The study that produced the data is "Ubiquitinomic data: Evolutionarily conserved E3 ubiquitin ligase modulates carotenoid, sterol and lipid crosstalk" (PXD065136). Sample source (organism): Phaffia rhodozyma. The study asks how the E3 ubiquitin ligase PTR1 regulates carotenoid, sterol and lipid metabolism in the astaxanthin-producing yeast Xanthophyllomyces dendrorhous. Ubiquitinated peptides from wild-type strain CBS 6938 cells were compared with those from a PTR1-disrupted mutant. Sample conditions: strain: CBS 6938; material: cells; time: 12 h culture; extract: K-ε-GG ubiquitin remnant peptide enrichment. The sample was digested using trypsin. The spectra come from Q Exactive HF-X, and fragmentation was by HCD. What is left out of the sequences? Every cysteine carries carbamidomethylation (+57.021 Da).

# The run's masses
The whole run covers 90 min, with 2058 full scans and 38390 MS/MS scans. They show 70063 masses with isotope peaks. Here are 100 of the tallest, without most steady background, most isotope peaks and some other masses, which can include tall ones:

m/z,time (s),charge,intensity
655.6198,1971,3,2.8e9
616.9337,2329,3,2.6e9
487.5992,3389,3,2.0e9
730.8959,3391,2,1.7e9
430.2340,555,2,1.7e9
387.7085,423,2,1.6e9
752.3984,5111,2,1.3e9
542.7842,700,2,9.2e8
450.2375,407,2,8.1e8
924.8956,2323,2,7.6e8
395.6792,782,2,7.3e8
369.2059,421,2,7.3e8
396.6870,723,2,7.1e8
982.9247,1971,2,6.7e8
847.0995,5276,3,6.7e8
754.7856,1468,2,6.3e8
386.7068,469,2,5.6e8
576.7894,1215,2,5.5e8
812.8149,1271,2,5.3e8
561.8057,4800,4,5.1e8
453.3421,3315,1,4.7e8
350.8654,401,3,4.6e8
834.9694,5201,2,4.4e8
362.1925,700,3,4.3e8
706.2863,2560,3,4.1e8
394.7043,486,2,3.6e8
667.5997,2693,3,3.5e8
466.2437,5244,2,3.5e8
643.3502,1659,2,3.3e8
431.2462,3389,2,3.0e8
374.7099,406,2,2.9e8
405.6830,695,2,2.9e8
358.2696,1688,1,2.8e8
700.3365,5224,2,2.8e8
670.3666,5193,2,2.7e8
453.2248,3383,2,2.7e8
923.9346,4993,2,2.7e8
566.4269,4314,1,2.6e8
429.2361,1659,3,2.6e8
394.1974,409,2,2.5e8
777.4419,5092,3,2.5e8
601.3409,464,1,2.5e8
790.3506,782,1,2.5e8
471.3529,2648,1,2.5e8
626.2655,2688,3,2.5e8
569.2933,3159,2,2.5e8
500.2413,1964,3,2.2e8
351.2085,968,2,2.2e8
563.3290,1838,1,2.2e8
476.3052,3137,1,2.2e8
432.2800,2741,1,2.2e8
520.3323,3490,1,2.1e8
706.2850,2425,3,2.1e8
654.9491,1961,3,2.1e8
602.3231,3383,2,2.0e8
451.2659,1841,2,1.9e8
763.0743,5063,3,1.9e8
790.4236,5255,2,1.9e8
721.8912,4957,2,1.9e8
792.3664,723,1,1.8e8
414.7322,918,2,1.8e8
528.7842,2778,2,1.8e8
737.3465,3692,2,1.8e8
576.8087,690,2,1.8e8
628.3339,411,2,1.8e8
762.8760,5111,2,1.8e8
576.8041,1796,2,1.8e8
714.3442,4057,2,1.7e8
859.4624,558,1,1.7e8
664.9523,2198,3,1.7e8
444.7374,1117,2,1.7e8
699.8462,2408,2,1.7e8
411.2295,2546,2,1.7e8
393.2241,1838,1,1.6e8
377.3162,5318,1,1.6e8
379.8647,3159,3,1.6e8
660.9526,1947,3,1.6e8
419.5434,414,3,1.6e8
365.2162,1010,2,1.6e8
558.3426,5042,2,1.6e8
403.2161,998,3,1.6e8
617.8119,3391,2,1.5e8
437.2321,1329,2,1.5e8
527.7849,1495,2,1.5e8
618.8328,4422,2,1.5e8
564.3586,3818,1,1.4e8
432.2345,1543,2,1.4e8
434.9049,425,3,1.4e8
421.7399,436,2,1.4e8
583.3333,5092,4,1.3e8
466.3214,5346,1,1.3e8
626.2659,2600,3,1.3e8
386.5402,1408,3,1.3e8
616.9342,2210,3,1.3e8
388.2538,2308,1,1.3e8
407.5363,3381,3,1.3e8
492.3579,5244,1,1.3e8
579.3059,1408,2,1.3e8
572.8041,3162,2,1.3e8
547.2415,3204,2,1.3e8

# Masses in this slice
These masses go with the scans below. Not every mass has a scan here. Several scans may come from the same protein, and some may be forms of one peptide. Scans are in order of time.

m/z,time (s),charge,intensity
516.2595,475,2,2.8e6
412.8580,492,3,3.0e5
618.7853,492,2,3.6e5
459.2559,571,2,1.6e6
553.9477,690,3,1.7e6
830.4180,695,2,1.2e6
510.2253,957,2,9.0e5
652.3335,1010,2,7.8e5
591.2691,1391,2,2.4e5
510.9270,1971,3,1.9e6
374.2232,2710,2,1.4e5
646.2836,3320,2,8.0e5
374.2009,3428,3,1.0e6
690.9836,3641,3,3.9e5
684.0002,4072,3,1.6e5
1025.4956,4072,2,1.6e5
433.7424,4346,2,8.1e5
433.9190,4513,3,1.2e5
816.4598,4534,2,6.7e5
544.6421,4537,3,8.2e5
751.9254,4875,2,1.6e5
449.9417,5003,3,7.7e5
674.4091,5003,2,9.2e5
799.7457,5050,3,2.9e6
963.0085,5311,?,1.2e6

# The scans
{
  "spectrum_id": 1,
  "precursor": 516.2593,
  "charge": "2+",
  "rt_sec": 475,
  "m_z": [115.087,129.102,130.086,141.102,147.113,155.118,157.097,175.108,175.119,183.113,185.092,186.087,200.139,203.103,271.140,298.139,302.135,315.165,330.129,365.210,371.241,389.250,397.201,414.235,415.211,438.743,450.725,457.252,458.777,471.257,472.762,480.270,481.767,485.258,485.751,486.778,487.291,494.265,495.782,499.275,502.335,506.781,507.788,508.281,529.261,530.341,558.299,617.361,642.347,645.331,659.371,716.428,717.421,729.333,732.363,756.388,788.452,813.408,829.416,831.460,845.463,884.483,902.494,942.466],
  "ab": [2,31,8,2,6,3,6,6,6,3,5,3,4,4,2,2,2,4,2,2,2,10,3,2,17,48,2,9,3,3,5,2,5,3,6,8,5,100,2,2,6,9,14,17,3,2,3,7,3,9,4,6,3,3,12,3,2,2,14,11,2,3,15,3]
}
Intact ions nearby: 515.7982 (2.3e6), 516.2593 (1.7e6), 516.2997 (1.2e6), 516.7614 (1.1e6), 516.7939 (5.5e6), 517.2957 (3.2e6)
Proposed peptide: TTPSSTPANR 98%
Protein: Nuclear AAA ATPase (VCP subfamily) (A0A0F7SQN9, Phaffia rhodozyma)
Peak labels: [(175.119, "y1"), (457.252, "y4"), (558.299, "y5"), (645.331, "y6"), (732.363, "y7"), (829.416, "y8"), (415.211, "y8++"), (203.103, "b2"), (271.140, "y5-NH3++"), (185.092, "b2-H2O"), (175.108, "a2")]

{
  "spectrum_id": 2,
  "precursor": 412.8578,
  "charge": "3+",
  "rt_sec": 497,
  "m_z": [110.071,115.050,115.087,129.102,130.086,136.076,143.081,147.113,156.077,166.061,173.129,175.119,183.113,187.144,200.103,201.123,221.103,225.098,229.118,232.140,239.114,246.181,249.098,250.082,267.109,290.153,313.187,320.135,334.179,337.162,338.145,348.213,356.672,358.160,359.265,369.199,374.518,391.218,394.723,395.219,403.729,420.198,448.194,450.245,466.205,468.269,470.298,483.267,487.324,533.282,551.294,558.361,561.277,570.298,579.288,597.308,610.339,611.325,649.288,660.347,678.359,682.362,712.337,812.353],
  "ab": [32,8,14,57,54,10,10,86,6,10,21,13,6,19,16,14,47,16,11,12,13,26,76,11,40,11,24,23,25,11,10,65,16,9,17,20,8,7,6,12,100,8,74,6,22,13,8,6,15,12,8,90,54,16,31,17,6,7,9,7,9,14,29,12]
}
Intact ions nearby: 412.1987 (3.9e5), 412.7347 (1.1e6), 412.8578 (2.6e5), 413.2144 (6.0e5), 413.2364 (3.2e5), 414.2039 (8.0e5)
Proposed peptide: TVSHYSTDNGR 90%
Protein: Vacuolar protein sorting/targeting protein 10 (A0A0F7SM13, Phaffia rhodozyma)
Peak labels: [(175.119, "y1"), (232.140, "y2"), (649.288, "y6"), (812.353, "y7"), (201.123, "b2"), (466.205, "y8-H2O++"), (183.113, "b2-H2O"), (173.129, "a2"), (110.071, "H immonium"), (136.076, "Y immonium")]
Apparently also in the isolation window: EHAQLVK, charge 2, m/z 412.73; its peaks: y1 147.113, y2 246.181, b2 267.109, b3 338.145, y3 359.265, y4 487.324, y5 558.361, b5 579.288, b6 678.359

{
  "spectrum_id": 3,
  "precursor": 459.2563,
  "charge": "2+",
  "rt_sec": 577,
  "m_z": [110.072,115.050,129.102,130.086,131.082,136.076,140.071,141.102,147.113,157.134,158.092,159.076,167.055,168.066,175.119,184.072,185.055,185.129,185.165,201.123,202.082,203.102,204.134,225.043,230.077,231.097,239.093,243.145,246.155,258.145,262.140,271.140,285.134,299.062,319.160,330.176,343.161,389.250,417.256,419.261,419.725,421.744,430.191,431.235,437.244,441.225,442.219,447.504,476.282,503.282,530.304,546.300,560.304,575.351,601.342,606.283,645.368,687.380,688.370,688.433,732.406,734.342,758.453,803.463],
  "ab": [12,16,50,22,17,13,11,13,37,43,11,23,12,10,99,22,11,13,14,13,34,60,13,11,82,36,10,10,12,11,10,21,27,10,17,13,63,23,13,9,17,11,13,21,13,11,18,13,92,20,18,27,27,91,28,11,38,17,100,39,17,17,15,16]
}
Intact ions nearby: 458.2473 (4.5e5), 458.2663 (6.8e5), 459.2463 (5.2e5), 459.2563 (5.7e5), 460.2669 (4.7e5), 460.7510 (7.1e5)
Proposed peptide: NDLVSK[+114.0429]K 99%
Protein: GTP-binding protein ypt1 (A0A0F7SVC8, Phaffia rhodozyma)
Peak labels: [(147.113, "y1"), (389.250, "y2"), (476.282, "y3"), (575.351, "y4"), (688.433, "y5"), (803.463, "y6"), (230.077, "b2"), (343.161, "b3"), (129.102, "y1-H2O"), (130.086, "y1-NH3"), (202.082, "a2")]

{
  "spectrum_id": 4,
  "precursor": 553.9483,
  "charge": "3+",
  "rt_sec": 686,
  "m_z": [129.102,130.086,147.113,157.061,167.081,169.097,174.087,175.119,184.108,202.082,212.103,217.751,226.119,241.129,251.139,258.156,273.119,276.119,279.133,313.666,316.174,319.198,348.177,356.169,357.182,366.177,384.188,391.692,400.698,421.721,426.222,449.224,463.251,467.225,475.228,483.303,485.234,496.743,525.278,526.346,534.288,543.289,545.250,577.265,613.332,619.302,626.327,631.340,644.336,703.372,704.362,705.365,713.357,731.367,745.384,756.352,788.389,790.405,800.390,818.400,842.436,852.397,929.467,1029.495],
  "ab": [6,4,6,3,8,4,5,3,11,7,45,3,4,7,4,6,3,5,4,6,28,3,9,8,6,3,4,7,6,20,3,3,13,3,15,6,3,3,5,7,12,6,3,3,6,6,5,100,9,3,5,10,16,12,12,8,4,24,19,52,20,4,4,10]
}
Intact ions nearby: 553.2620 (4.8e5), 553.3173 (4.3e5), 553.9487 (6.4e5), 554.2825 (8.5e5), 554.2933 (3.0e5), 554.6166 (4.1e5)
Proposed peptide: TRPTSTSSPNPAGSATK 99%
Protein: Nuclear AAA ATPase (VCP subfamily) (A0A0F7SQN9, Phaffia rhodozyma)
Peak labels: [(147.113, "y1"), (319.198, "y3"), (463.251, "y5"), (534.288, "y6"), (631.340, "y7"), (316.174, "y7++"), (745.384, "y8"), (842.436, "y9"), (421.721, "y9++"), (929.467, "y10"), (258.156, "b2"), (543.289, "b5"), (644.336, "b6"), (731.367, "b7"), (818.400, "b8"), (1029.495, "b10"), (129.102, "y1-H2O"), (130.086, "y1-NH3"), (613.332, "y7-H2O"), (241.129, "b2-NH3"), (525.278, "b5-H2O"), (626.327, "b6-H2O"), (313.666, "b6-H2O++"), (713.357, "b7-H2O"), (357.182, "b7-H2O++"), (800.390, "b8-H2O"), (400.698, "b8-H2O++"), (449.224, "b9-H2O++"), (703.372, "a7"), (790.405, "a8"), (169.097, "internal PA"), (184.108, "internal PN-CO"), (212.103, "internal PN"), (226.119, "internal PAG"), (276.119, "internal STS"), (384.188, "internal PAGSA"), (485.234, "internal PAGSAT")]

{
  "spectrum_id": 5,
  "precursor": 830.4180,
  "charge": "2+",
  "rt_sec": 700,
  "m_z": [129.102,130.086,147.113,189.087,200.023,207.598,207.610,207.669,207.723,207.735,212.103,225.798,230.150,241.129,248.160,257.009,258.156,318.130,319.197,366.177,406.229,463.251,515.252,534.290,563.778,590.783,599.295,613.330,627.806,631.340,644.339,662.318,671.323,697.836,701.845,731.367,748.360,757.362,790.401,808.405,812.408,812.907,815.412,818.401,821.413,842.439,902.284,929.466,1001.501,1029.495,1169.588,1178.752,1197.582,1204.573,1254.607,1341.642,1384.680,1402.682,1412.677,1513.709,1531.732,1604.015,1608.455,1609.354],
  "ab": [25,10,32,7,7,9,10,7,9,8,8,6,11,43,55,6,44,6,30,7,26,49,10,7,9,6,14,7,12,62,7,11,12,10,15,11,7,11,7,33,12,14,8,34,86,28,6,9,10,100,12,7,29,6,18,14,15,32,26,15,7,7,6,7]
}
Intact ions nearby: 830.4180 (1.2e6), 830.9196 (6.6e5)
The same neutral mass as scan 4, in a different charge state and at about the same time. The peaks in common include scan 4's b10, y1, y3, y5, y6, y7, y9 and y10.
Proposed peptide: TRPTSTSSPNPAGSATK 99%
Protein: Nuclear AAA ATPase (VCP subfamily) (A0A0F7SQN9, Phaffia rhodozyma)
Peak labels: [(147.113, "y1"), (248.160, "y2"), (319.197, "y3"), (406.229, "y4"), (463.251, "y5"), (534.290, "y6"), (631.340, "y7"), (842.439, "y9"), (929.466, "y10"), (1204.573, "y13"), (1402.682, "y15"), (701.845, "y15++"), (258.156, "b2"), (644.339, "b6"), (731.367, "b7"), (818.401, "b8"), (1029.495, "b10"), (515.252, "b10++"), (563.778, "b11++"), (1197.582, "b12"), (599.295, "b12++"), (1254.607, "b13"), (627.806, "b13++"), (1341.642, "b14"), (671.323, "b14++"), (1412.677, "b15"), (757.362, "b16++"), (129.102, "y1-H2O"), (130.086, "y1-NH3"), (230.150, "y2-H2O"), (613.330, "y7-H2O"), (1384.680, "y15-H2O"), (241.129, "b2-NH3"), (590.783, "b12-NH3++"), (662.318, "b14-H2O++"), (697.836, "b15-H2O++"), (748.360, "b16-H2O++"), (790.401, "a8"), (1001.501, "a10"), (1169.588, "a12"), (821.413, "precursor-H2O++"), (189.087, "internal TS"), (212.103, "internal PN")]

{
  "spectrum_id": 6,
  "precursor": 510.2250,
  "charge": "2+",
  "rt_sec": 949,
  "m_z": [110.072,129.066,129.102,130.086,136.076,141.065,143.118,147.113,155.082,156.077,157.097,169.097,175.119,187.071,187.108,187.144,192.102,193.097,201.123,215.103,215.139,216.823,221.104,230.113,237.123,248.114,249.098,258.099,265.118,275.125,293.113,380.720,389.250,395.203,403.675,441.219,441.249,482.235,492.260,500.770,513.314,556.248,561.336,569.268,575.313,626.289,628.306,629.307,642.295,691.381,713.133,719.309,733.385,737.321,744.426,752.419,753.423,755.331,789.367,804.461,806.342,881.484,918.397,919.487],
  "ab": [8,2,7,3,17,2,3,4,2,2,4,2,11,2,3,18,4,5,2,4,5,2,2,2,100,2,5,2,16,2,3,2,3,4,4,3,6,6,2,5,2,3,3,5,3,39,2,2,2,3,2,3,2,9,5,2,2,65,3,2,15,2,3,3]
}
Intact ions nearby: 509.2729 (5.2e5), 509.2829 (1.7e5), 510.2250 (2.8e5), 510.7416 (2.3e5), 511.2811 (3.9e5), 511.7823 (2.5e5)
Proposed peptide: TYEGSSGYR 99%
Protein: Vacuolar protein sorting/targeting protein 10 (A0A0F7SM13, Phaffia rhodozyma)
Peak labels: [(175.119, "y1"), (395.203, "y3"), (482.235, "y4"), (569.268, "y5"), (626.289, "y6"), (755.331, "y7"), (918.397, "y8"), (265.118, "b2"), (737.321, "y7-H2O"), (237.123, "a2"), (187.071, "internal EG"), (293.113, "internal YE"), (136.076, "Y immonium")]

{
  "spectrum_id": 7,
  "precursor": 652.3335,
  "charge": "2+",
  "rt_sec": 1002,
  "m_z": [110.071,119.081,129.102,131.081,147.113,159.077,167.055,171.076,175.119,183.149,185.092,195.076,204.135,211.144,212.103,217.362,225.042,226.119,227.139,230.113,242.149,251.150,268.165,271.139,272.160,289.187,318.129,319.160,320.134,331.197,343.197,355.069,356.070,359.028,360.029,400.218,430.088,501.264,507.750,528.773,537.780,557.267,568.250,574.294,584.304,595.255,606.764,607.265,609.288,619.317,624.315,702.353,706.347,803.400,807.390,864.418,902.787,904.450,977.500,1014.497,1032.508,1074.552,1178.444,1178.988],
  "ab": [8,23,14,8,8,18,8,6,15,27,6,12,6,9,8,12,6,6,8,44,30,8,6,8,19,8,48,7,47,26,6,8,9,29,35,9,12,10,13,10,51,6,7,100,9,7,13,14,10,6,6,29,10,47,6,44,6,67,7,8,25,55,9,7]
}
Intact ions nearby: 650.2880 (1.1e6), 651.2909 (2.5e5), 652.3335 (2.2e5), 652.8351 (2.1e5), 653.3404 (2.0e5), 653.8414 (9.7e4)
Proposed peptide: SALQTTQPSSQR 99%
Protein: Nuclear AAA ATPase (VCP subfamily) (A0A0F7SQN9, Phaffia rhodozyma)
Peak labels: [(175.119, "y1"), (574.294, "y5"), (702.353, "y6"), (803.400, "y7"), (904.450, "y8"), (1032.508, "y9"), (159.077, "b2"), (272.160, "b3"), (400.218, "b4"), (501.264, "b5"), (557.267, "y5-NH3"), (1014.497, "y9-H2O"), (507.750, "y9-H2O++"), (584.304, "b6-H2O"), (131.081, "a2"), (343.197, "internal LQT")]

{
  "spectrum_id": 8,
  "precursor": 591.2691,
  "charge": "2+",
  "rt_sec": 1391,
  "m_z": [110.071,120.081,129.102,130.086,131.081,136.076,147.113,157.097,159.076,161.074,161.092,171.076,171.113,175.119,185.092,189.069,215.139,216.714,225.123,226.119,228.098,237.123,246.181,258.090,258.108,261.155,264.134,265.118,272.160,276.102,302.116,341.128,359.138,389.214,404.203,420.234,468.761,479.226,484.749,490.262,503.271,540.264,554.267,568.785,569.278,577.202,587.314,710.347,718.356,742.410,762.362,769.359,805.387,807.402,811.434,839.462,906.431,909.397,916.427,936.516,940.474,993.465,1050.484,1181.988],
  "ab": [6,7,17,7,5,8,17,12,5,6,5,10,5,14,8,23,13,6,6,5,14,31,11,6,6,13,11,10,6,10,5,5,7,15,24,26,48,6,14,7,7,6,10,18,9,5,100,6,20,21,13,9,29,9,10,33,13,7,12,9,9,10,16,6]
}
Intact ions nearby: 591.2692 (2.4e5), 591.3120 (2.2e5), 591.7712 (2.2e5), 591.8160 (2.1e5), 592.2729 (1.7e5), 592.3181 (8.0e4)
Proposed peptide: MGSTSMPTGAGGK 99%
Protein: GTP-binding protein ypt1 (A0A0F7SVC8, Phaffia rhodozyma)
Peak labels: [(147.113, "y1"), (261.155, "y3"), (389.214, "y5"), (490.262, "y6"), (587.314, "y7"), (718.356, "y8"), (805.387, "y9"), (906.431, "y10"), (993.465, "y11"), (1050.484, "y12"), (189.069, "b2"), (276.102, "b3"), (129.102, "y1-H2O"), (130.086, "y1-NH3"), (237.123, "y6-NH3++"), (258.090, "b3-H2O"), (359.138, "b4-H2O"), (161.074, "a2")]

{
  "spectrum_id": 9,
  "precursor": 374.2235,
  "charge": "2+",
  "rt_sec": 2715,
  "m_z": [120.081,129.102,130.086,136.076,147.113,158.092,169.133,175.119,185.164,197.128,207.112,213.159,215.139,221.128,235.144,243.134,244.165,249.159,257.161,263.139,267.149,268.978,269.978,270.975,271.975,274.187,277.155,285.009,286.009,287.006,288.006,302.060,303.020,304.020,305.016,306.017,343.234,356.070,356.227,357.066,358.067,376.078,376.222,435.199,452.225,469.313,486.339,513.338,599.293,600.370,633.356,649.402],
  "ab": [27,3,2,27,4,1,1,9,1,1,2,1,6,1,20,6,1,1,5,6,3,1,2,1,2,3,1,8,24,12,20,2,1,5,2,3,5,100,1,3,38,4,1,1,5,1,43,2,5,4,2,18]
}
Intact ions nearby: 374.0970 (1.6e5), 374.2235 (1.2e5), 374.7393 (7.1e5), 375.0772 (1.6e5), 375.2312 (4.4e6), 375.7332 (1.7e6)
Proposed peptide: FSGLPVK 90%
Protein: Nuclear AAA ATPase (VCP subfamily) (A0A0F7SQN9, Phaffia rhodozyma)
Peak labels: [(147.113, "y1"), (343.234, "y3"), (513.338, "y5"), (600.370, "y6"), (129.102, "y1-H2O"), (130.086, "y1-NH3"), (207.112, "a2"), (120.081, "F immonium")]

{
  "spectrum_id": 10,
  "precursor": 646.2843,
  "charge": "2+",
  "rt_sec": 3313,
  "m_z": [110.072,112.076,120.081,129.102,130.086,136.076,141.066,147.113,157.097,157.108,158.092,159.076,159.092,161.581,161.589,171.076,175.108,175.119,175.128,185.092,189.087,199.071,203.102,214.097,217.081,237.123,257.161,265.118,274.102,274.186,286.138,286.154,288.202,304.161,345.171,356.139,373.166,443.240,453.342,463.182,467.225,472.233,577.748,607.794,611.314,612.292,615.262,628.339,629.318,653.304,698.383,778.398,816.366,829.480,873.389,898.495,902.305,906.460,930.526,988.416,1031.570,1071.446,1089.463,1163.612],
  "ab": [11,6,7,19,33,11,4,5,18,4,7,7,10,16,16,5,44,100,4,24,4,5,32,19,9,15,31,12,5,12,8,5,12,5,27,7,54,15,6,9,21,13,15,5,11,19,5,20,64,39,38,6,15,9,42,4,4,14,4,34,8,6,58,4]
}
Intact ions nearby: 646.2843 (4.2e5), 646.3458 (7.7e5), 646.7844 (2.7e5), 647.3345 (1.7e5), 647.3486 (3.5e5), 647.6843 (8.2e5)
Proposed peptide: TTTDGYWYER 99%
Protein: Vacuolar protein sorting/targeting protein 10 (A0A0F7SM13, Phaffia rhodozyma)
Peak labels: [(175.119, "y1"), (304.161, "y2"), (467.225, "y3"), (653.304, "y4"), (816.366, "y5"), (873.389, "y6"), (1089.463, "y8"), (203.102, "b2"), (157.108, "y1-H2O"), (158.092, "y1-NH3"), (286.154, "y2-H2O"), (1071.446, "y8-H2O"), (185.092, "b2-H2O"), (286.138, "b3-H2O"), (175.108, "a2"), (189.087, "internal TD-CO"), (199.071, "internal TD-H2O"), (217.081, "internal TD"), (274.102, "internal TDG"), (136.076, "Y immonium"), (159.092, "W immonium")]

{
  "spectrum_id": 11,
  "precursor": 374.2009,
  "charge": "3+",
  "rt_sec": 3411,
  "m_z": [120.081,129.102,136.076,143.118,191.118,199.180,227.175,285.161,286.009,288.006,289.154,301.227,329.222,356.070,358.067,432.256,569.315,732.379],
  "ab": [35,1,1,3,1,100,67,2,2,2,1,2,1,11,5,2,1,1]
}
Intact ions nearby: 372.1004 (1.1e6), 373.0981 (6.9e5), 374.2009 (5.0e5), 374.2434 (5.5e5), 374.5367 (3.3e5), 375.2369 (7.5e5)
Proposed peptide: GLAFYHSLGR 90%
Protein: Vacuolar assembly/sorting protein VPS8 (A0A0F7SKX7, Phaffia rhodozyma)
Peak labels: [(432.256, "y4"), (569.315, "y5"), (285.161, "y5++"), (732.379, "y6"), (143.118, "a2"), (120.081, "F immonium"), (136.076, "Y immonium")]

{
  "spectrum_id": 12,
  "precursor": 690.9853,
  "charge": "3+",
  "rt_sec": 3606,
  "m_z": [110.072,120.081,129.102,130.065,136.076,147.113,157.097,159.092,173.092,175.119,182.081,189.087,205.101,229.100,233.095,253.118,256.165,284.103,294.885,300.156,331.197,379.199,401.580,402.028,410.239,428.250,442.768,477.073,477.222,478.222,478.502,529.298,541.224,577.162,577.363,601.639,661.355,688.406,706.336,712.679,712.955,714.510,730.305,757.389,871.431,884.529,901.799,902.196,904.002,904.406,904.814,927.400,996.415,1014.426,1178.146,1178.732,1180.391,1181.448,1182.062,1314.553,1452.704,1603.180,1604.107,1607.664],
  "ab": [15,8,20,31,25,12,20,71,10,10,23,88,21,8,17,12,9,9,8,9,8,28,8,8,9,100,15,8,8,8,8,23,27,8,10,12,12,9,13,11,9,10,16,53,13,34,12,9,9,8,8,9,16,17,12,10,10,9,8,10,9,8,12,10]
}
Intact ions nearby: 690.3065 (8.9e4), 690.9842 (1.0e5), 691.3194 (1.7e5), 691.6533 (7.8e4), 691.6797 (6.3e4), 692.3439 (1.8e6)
Proposed peptide: TMITHNDGGSWNPMTPPSK 99%
Protein: Vacuolar protein sorting/targeting protein 10 (A0A0F7SM13, Phaffia rhodozyma)
Peak labels: [(147.113, "y1"), (331.197, "y3"), (428.250, "y4"), (529.298, "y5"), (757.389, "y7"), (379.199, "y7++"), (871.431, "y8"), (233.095, "b2"), (927.400, "b9"), (1014.426, "b10"), (1314.553, "b12"), (129.102, "y1-H2O"), (157.097, "y3-H2O++"), (410.239, "y4-H2O"), (996.415, "b10-H2O"), (205.101, "a2"), (229.100, "internal PM"), (110.072, "H immonium"), (159.092, "W immonium")]

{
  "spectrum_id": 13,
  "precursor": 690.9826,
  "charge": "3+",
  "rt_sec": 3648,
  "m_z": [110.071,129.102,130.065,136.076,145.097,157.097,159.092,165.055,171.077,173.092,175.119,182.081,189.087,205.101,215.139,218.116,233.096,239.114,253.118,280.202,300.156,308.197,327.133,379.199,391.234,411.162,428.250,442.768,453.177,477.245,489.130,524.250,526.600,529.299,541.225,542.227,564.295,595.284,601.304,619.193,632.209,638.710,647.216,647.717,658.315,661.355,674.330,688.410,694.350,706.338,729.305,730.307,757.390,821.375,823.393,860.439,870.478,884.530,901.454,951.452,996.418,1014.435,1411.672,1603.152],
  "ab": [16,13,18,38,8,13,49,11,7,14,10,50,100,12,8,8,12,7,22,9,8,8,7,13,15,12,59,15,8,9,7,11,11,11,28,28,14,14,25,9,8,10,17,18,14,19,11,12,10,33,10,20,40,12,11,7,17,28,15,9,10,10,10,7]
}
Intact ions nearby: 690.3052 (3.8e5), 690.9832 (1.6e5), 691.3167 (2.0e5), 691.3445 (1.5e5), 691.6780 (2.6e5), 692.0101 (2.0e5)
The same precursor as scan 12. Recurring here: that scan's b2, b10, y4, y5, y7 and y7++.
Proposed peptide: TMITHNDGGSWNPMTPPSK 90%
Protein: Vacuolar protein sorting/targeting protein 10 (A0A0F7SM13, Phaffia rhodozyma)
Peak labels: [(428.250, "y4"), (529.299, "y5"), (757.390, "y7"), (379.199, "y7++"), (233.096, "b2"), (1014.435, "b10"), (129.102, "y1-H2O"), (157.097, "y3-H2O++"), (996.418, "b10-H2O"), (205.101, "a2"), (110.071, "H immonium"), (159.092, "W immonium")]

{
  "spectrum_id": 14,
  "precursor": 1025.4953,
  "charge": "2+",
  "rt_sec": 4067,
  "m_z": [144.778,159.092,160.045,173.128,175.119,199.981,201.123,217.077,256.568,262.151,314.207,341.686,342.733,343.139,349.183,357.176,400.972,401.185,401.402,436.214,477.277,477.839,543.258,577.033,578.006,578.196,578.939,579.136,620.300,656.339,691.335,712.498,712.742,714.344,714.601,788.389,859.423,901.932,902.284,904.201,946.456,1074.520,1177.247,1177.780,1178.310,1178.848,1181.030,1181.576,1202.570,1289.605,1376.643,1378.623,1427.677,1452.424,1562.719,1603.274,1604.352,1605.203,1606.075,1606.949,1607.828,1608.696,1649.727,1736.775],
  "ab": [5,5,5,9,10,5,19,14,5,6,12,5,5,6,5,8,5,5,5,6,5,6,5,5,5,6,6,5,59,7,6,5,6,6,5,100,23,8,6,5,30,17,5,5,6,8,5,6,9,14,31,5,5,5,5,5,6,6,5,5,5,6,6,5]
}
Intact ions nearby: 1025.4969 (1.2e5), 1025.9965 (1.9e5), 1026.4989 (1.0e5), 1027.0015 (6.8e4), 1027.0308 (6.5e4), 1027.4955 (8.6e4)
Proposed peptide: SLISSWSSQQSAPAPSSSSR 99%
Protein: Nuclear AAA ATPase (VCP subfamily) (A0A0F7SQN9, Phaffia rhodozyma)
Peak labels: [(175.119, "y1"), (262.151, "y2"), (349.183, "y3"), (436.214, "y4"), (620.300, "y6"), (691.335, "y7"), (788.389, "y8"), (859.423, "y9"), (946.456, "y10"), (1074.520, "y11"), (1202.570, "y12"), (1289.605, "y13"), (1376.643, "y14"), (1562.719, "y15"), (1736.775, "y17"), (201.123, "b2"), (314.207, "b3"), (656.339, "b6-H2O"), (173.128, "a2"), (159.092, "W immonium")]

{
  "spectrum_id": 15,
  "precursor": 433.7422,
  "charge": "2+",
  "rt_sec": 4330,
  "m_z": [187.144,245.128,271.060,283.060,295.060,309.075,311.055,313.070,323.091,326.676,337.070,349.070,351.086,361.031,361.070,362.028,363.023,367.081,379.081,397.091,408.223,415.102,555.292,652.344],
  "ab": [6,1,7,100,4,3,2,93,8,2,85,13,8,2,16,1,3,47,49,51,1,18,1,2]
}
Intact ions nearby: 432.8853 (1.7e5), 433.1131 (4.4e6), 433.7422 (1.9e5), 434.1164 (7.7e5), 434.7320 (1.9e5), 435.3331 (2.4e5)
Proposed peptide: TIPFFNK 90%
Protein: Vacuolar protein sorting/targeting protein 10 (A0A0F7SM13, Phaffia rhodozyma)
Peak labels: [(408.223, "y3"), (555.292, "y4"), (652.344, "y5"), (326.676, "y5++"), (187.144, "a2")]

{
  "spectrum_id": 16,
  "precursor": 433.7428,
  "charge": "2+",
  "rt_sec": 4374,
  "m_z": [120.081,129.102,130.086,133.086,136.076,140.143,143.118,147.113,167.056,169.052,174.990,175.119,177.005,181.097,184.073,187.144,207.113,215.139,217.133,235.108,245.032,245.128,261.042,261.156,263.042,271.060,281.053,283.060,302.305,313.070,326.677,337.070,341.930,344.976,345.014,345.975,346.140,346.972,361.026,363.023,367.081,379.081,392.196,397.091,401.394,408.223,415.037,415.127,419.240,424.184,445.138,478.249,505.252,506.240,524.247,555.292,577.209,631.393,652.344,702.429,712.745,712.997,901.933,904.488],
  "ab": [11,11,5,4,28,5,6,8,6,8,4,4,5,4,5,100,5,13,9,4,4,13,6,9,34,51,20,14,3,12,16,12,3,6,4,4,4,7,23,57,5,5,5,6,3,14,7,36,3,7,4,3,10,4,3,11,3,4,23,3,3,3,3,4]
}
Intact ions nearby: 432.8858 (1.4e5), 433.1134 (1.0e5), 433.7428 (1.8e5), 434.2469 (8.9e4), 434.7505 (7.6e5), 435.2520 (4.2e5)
Same precursor as scan 15. Recurring here: that scan's y3, y4, y5 and y5++.
Proposed peptide: TIPFFNK 99%
Protein: Vacuolar protein sorting/targeting protein 10 (A0A0F7SM13, Phaffia rhodozyma)
Peak labels: [(147.113, "y1"), (261.156, "y2"), (408.223, "y3"), (555.292, "y4"), (652.344, "y5"), (326.677, "y5++"), (215.139, "b2"), (129.102, "y1-H2O"), (130.086, "y1-NH3"), (187.144, "a2"), (392.196, "internal PFF"), (506.240, "internal PFFN"), (120.081, "F immonium")]

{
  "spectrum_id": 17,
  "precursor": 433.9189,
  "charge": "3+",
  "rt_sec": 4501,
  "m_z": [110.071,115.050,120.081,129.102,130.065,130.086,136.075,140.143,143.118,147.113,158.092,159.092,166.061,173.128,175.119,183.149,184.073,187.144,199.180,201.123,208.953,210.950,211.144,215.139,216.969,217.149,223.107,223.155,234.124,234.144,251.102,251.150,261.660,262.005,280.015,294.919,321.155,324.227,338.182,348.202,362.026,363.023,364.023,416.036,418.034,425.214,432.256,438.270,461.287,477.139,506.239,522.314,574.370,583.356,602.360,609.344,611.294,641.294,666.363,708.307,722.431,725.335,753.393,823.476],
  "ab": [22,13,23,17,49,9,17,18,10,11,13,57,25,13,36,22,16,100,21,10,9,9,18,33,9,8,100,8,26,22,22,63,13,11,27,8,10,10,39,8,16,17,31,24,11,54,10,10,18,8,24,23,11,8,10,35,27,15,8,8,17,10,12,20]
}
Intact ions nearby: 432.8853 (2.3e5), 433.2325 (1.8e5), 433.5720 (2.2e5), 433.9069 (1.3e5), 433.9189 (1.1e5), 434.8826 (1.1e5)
Proposed peptide: SYILTLSPHLR 99%
Protein: Predicted transporter (Major facilitator superfamily) (A0A0F7SQT3, Phaffia rhodozyma)
Peak labels: [(175.119, "y1"), (522.314, "y4"), (261.660, "y4++"), (609.344, "y5"), (722.431, "y6"), (823.476, "y7"), (251.102, "b2"), (158.092, "y1-NH3"), (223.107, "a2"), (110.071, "H immonium"), (136.075, "Y immonium")]
Apparently also in the isolation window: IHPILNWSYR, charge 3, m/z 433.57; its peaks: b2 251.150, y2 338.182, b3 348.202, y3 425.214, b4 461.287, b5 574.370, y4 611.294, y5 725.335

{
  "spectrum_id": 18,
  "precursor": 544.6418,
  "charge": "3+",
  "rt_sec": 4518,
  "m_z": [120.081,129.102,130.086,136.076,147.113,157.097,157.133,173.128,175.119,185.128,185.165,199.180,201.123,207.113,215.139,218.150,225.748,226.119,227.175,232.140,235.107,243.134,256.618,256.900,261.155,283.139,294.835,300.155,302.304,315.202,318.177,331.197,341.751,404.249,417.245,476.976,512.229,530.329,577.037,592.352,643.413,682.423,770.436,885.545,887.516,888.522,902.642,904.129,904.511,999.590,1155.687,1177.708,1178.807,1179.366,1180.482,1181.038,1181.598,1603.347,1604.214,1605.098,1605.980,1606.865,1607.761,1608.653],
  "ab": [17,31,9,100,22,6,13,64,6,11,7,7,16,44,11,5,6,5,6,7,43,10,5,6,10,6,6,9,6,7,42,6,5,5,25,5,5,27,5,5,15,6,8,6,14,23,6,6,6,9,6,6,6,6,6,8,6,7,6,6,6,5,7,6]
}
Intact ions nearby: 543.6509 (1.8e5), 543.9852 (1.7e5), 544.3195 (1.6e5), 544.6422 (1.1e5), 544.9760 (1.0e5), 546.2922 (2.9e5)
Proposed peptide: YAIEGVNK[+114.0429]LLVGNK 99%
Protein: GTP-binding protein ypt1 (A0A0F7SVC8, Phaffia rhodozyma)
Peak labels: [(147.113, "y1"), (261.155, "y2"), (318.177, "y3"), (417.245, "y4"), (530.329, "y5"), (643.413, "y6"), (885.545, "y7"), (999.590, "y8"), (1155.687, "y10"), (235.107, "b2"), (129.102, "y1-H2O"), (130.086, "y1-NH3"), (207.113, "a2"), (157.097, "internal GV"), (157.133, "internal AI-CO"), (185.128, "internal AI"), (199.180, "internal LL-CO"), (215.139, "internal IE-CO"), (227.175, "internal LL"), (243.134, "internal IE"), (300.155, "internal IEG"), (136.076, "Y immonium")]

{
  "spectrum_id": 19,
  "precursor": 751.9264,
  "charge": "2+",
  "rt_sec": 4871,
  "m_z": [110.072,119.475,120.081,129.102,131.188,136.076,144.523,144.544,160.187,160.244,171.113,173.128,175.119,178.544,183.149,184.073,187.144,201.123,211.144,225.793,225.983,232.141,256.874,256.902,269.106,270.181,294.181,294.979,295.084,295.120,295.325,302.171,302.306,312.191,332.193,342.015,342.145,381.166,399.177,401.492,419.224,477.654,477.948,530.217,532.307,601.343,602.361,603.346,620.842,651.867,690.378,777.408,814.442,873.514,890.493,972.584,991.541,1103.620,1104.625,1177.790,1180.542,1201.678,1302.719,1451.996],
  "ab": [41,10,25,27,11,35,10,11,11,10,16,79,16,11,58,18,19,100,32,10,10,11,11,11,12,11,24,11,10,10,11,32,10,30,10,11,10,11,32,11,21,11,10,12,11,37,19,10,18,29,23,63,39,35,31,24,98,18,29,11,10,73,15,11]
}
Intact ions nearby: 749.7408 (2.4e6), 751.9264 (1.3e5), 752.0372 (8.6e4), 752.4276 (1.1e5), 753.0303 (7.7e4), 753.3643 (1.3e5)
Proposed peptide: TVTPITISSALSGQK 99%
Protein: Vacuolar assembly/sorting protein VPS8 (A0A0F7SKX7, Phaffia rhodozyma)
Peak labels: [(332.193, "y3"), (419.224, "y4"), (532.307, "y5"), (603.346, "y6"), (690.378, "y7"), (777.408, "y8"), (890.493, "y9"), (991.541, "y10"), (1104.625, "y11"), (1201.678, "y12"), (601.343, "y12++"), (1302.719, "y13"), (651.867, "y13++"), (201.123, "b2"), (302.171, "b3"), (129.102, "y1-H2O"), (173.128, "a2"), (183.149, "internal PI-CO"), (211.144, "internal PI"), (294.181, "internal TPI-H2O"), (312.191, "internal TPI")]

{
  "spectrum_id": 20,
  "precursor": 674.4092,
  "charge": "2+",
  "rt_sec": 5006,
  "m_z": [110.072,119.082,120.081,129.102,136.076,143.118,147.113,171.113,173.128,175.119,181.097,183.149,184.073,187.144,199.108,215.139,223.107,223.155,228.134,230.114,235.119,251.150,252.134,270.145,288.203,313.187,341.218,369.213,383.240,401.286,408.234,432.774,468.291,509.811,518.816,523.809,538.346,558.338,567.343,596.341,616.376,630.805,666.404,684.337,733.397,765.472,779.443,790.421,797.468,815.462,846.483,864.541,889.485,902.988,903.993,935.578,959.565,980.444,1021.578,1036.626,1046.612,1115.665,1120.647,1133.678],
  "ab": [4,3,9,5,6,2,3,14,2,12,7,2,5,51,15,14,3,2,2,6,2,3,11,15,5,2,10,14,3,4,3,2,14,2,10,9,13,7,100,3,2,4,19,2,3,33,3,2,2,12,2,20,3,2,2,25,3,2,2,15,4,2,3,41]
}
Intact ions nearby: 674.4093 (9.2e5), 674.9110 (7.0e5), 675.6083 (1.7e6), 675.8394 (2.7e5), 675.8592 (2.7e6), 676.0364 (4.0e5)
Proposed peptide: TLPTAVVQHLLR 99%
Protein: Vacuolar assembly/sorting protein VPS8 (A0A0F7SKX7, Phaffia rhodozyma)
Peak labels: [(175.119, "y1"), (288.203, "y2"), (401.286, "y3"), (538.346, "y4"), (666.404, "y5"), (765.472, "y6"), (383.240, "y6++"), (864.541, "y7"), (432.774, "y7++"), (935.578, "y8"), (468.291, "y8++"), (1036.626, "y9"), (518.816, "y9++"), (1133.678, "y10"), (567.343, "y10++"), (215.139, "b2"), (509.811, "y9-H2O++"), (1115.665, "y10-H2O"), (558.338, "y10-H2O++"), (187.144, "a2"), (143.118, "internal AV-CO"), (171.113, "internal AV"), (181.097, "internal PT-H2O"), (199.108, "internal PT"), (223.155, "internal HL-CO"), (228.134, "internal VQ"), (251.150, "internal HL"), (252.134, "internal PTA-H2O"), (270.145, "internal PTA"), (369.213, "internal PTAV"), (596.341, "internal PTAVVQ"), (110.072, "H immonium")]

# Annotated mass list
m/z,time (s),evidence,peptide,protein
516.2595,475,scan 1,TTPSSTPANR,Nuclear AAA ATPase (VCP subfamily) (A0A0F7SQN9)
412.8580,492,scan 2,TVSHYSTDNGR,Vacuolar protein sorting/targeting protein 10 (A0A0F7SM13)
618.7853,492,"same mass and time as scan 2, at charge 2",TVSHYSTDNGR,Vacuolar protein sorting/targeting protein 10 (A0A0F7SM13)
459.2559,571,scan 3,NDLVSK[+114.0429]K,GTP-binding protein ypt1 (A0A0F7SVC8)
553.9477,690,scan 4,TRPTSTSSPNPAGSATK,Nuclear AAA ATPase (VCP subfamily) (A0A0F7SQN9)
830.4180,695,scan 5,TRPTSTSSPNPAGSATK,Nuclear AAA ATPase (VCP subfamily) (A0A0F7SQN9)
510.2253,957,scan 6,TYEGSSGYR,Vacuolar protein sorting/targeting protein 10 (A0A0F7SM13)
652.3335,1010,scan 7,SALQTTQPSSQR,Nuclear AAA ATPase (VCP subfamily) (A0A0F7SQN9)
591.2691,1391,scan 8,MGSTSMPTGAGGK,GTP-binding protein ypt1 (A0A0F7SVC8)
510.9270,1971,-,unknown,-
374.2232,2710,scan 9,FSGLPVK,Nuclear AAA ATPase (VCP subfamily) (A0A0F7SQN9)
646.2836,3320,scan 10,TTTDGYWYER,Vacuolar protein sorting/targeting protein 10 (A0A0F7SM13)
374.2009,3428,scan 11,GLAFYHSLGR,Vacuolar assembly/sorting protein VPS8 (A0A0F7SKX7)
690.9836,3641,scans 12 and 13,TMITHNDGGSWNPMTPPSK,Vacuolar protein sorting/targeting protein 10 (A0A0F7SM13)
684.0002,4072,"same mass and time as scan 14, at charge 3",SLISSWSSQQSAPAPSSSSR,Nuclear AAA ATPase (VCP subfamily) (A0A0F7SQN9)
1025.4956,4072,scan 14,SLISSWSSQQSAPAPSSSSR,Nuclear AAA ATPase (VCP subfamily) (A0A0F7SQN9)
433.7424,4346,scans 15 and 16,TIPFFNK,Vacuolar protein sorting/targeting protein 10 (A0A0F7SM13)
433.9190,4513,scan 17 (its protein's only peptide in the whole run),SYILTLSPHLR,Predicted transporter (Major facilitator superfamily) (A0A0F7SQT3) (rests on one peptide)
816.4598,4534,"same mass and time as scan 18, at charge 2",YAIEGVNK[+114.0429]LLVGNK,GTP-binding protein ypt1 (A0A0F7SVC8)
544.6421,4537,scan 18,YAIEGVNK[+114.0429]LLVGNK,GTP-binding protein ypt1 (A0A0F7SVC8)
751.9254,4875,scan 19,TVTPITISSALSGQK,Vacuolar assembly/sorting protein VPS8 (A0A0F7SKX7)
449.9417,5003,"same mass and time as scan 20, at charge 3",TLPTAVVQHLLR,Vacuolar assembly/sorting protein VPS8 (A0A0F7SKX7)
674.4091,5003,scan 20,TLPTAVVQHLLR,Vacuolar assembly/sorting protein VPS8 (A0A0F7SKX7)
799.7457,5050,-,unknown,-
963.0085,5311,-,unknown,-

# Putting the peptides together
- Scans 1, 4, 5, 7, 9 and 14: 5 peptides of Nuclear AAA ATPase (VCP subfamily) (A0A0F7SQN9, Phaffia rhodozyma). These scans cover residues 8-27, 73-89, 93-102, 472-483 and 796-802 of its 839 residues.
- Scans 2, 6, 10, 12, 13, 15 and 16: 5 peptides of Vacuolar protein sorting/targeting protein 10 (A0A0F7SM13, Phaffia rhodozyma). These scans cover residues 750-758, 919-929, 1115-1133, 1395-1404 and 1517-1523 of its 1550 residues.
- Scans 3, 8 and 18: 3 peptides of GTP-binding protein ypt1 (A0A0F7SVC8, Phaffia rhodozyma). These scans cover residues 110-130 and 174-186 of its 205 residues.
- Scans 11, 19 and 20: 3 peptides of Vacuolar assembly/sorting protein VPS8 (A0A0F7SKX7, Phaffia rhodozyma). These scans cover residues 424-438, 467-476 and 883-894 of its 1674 residues.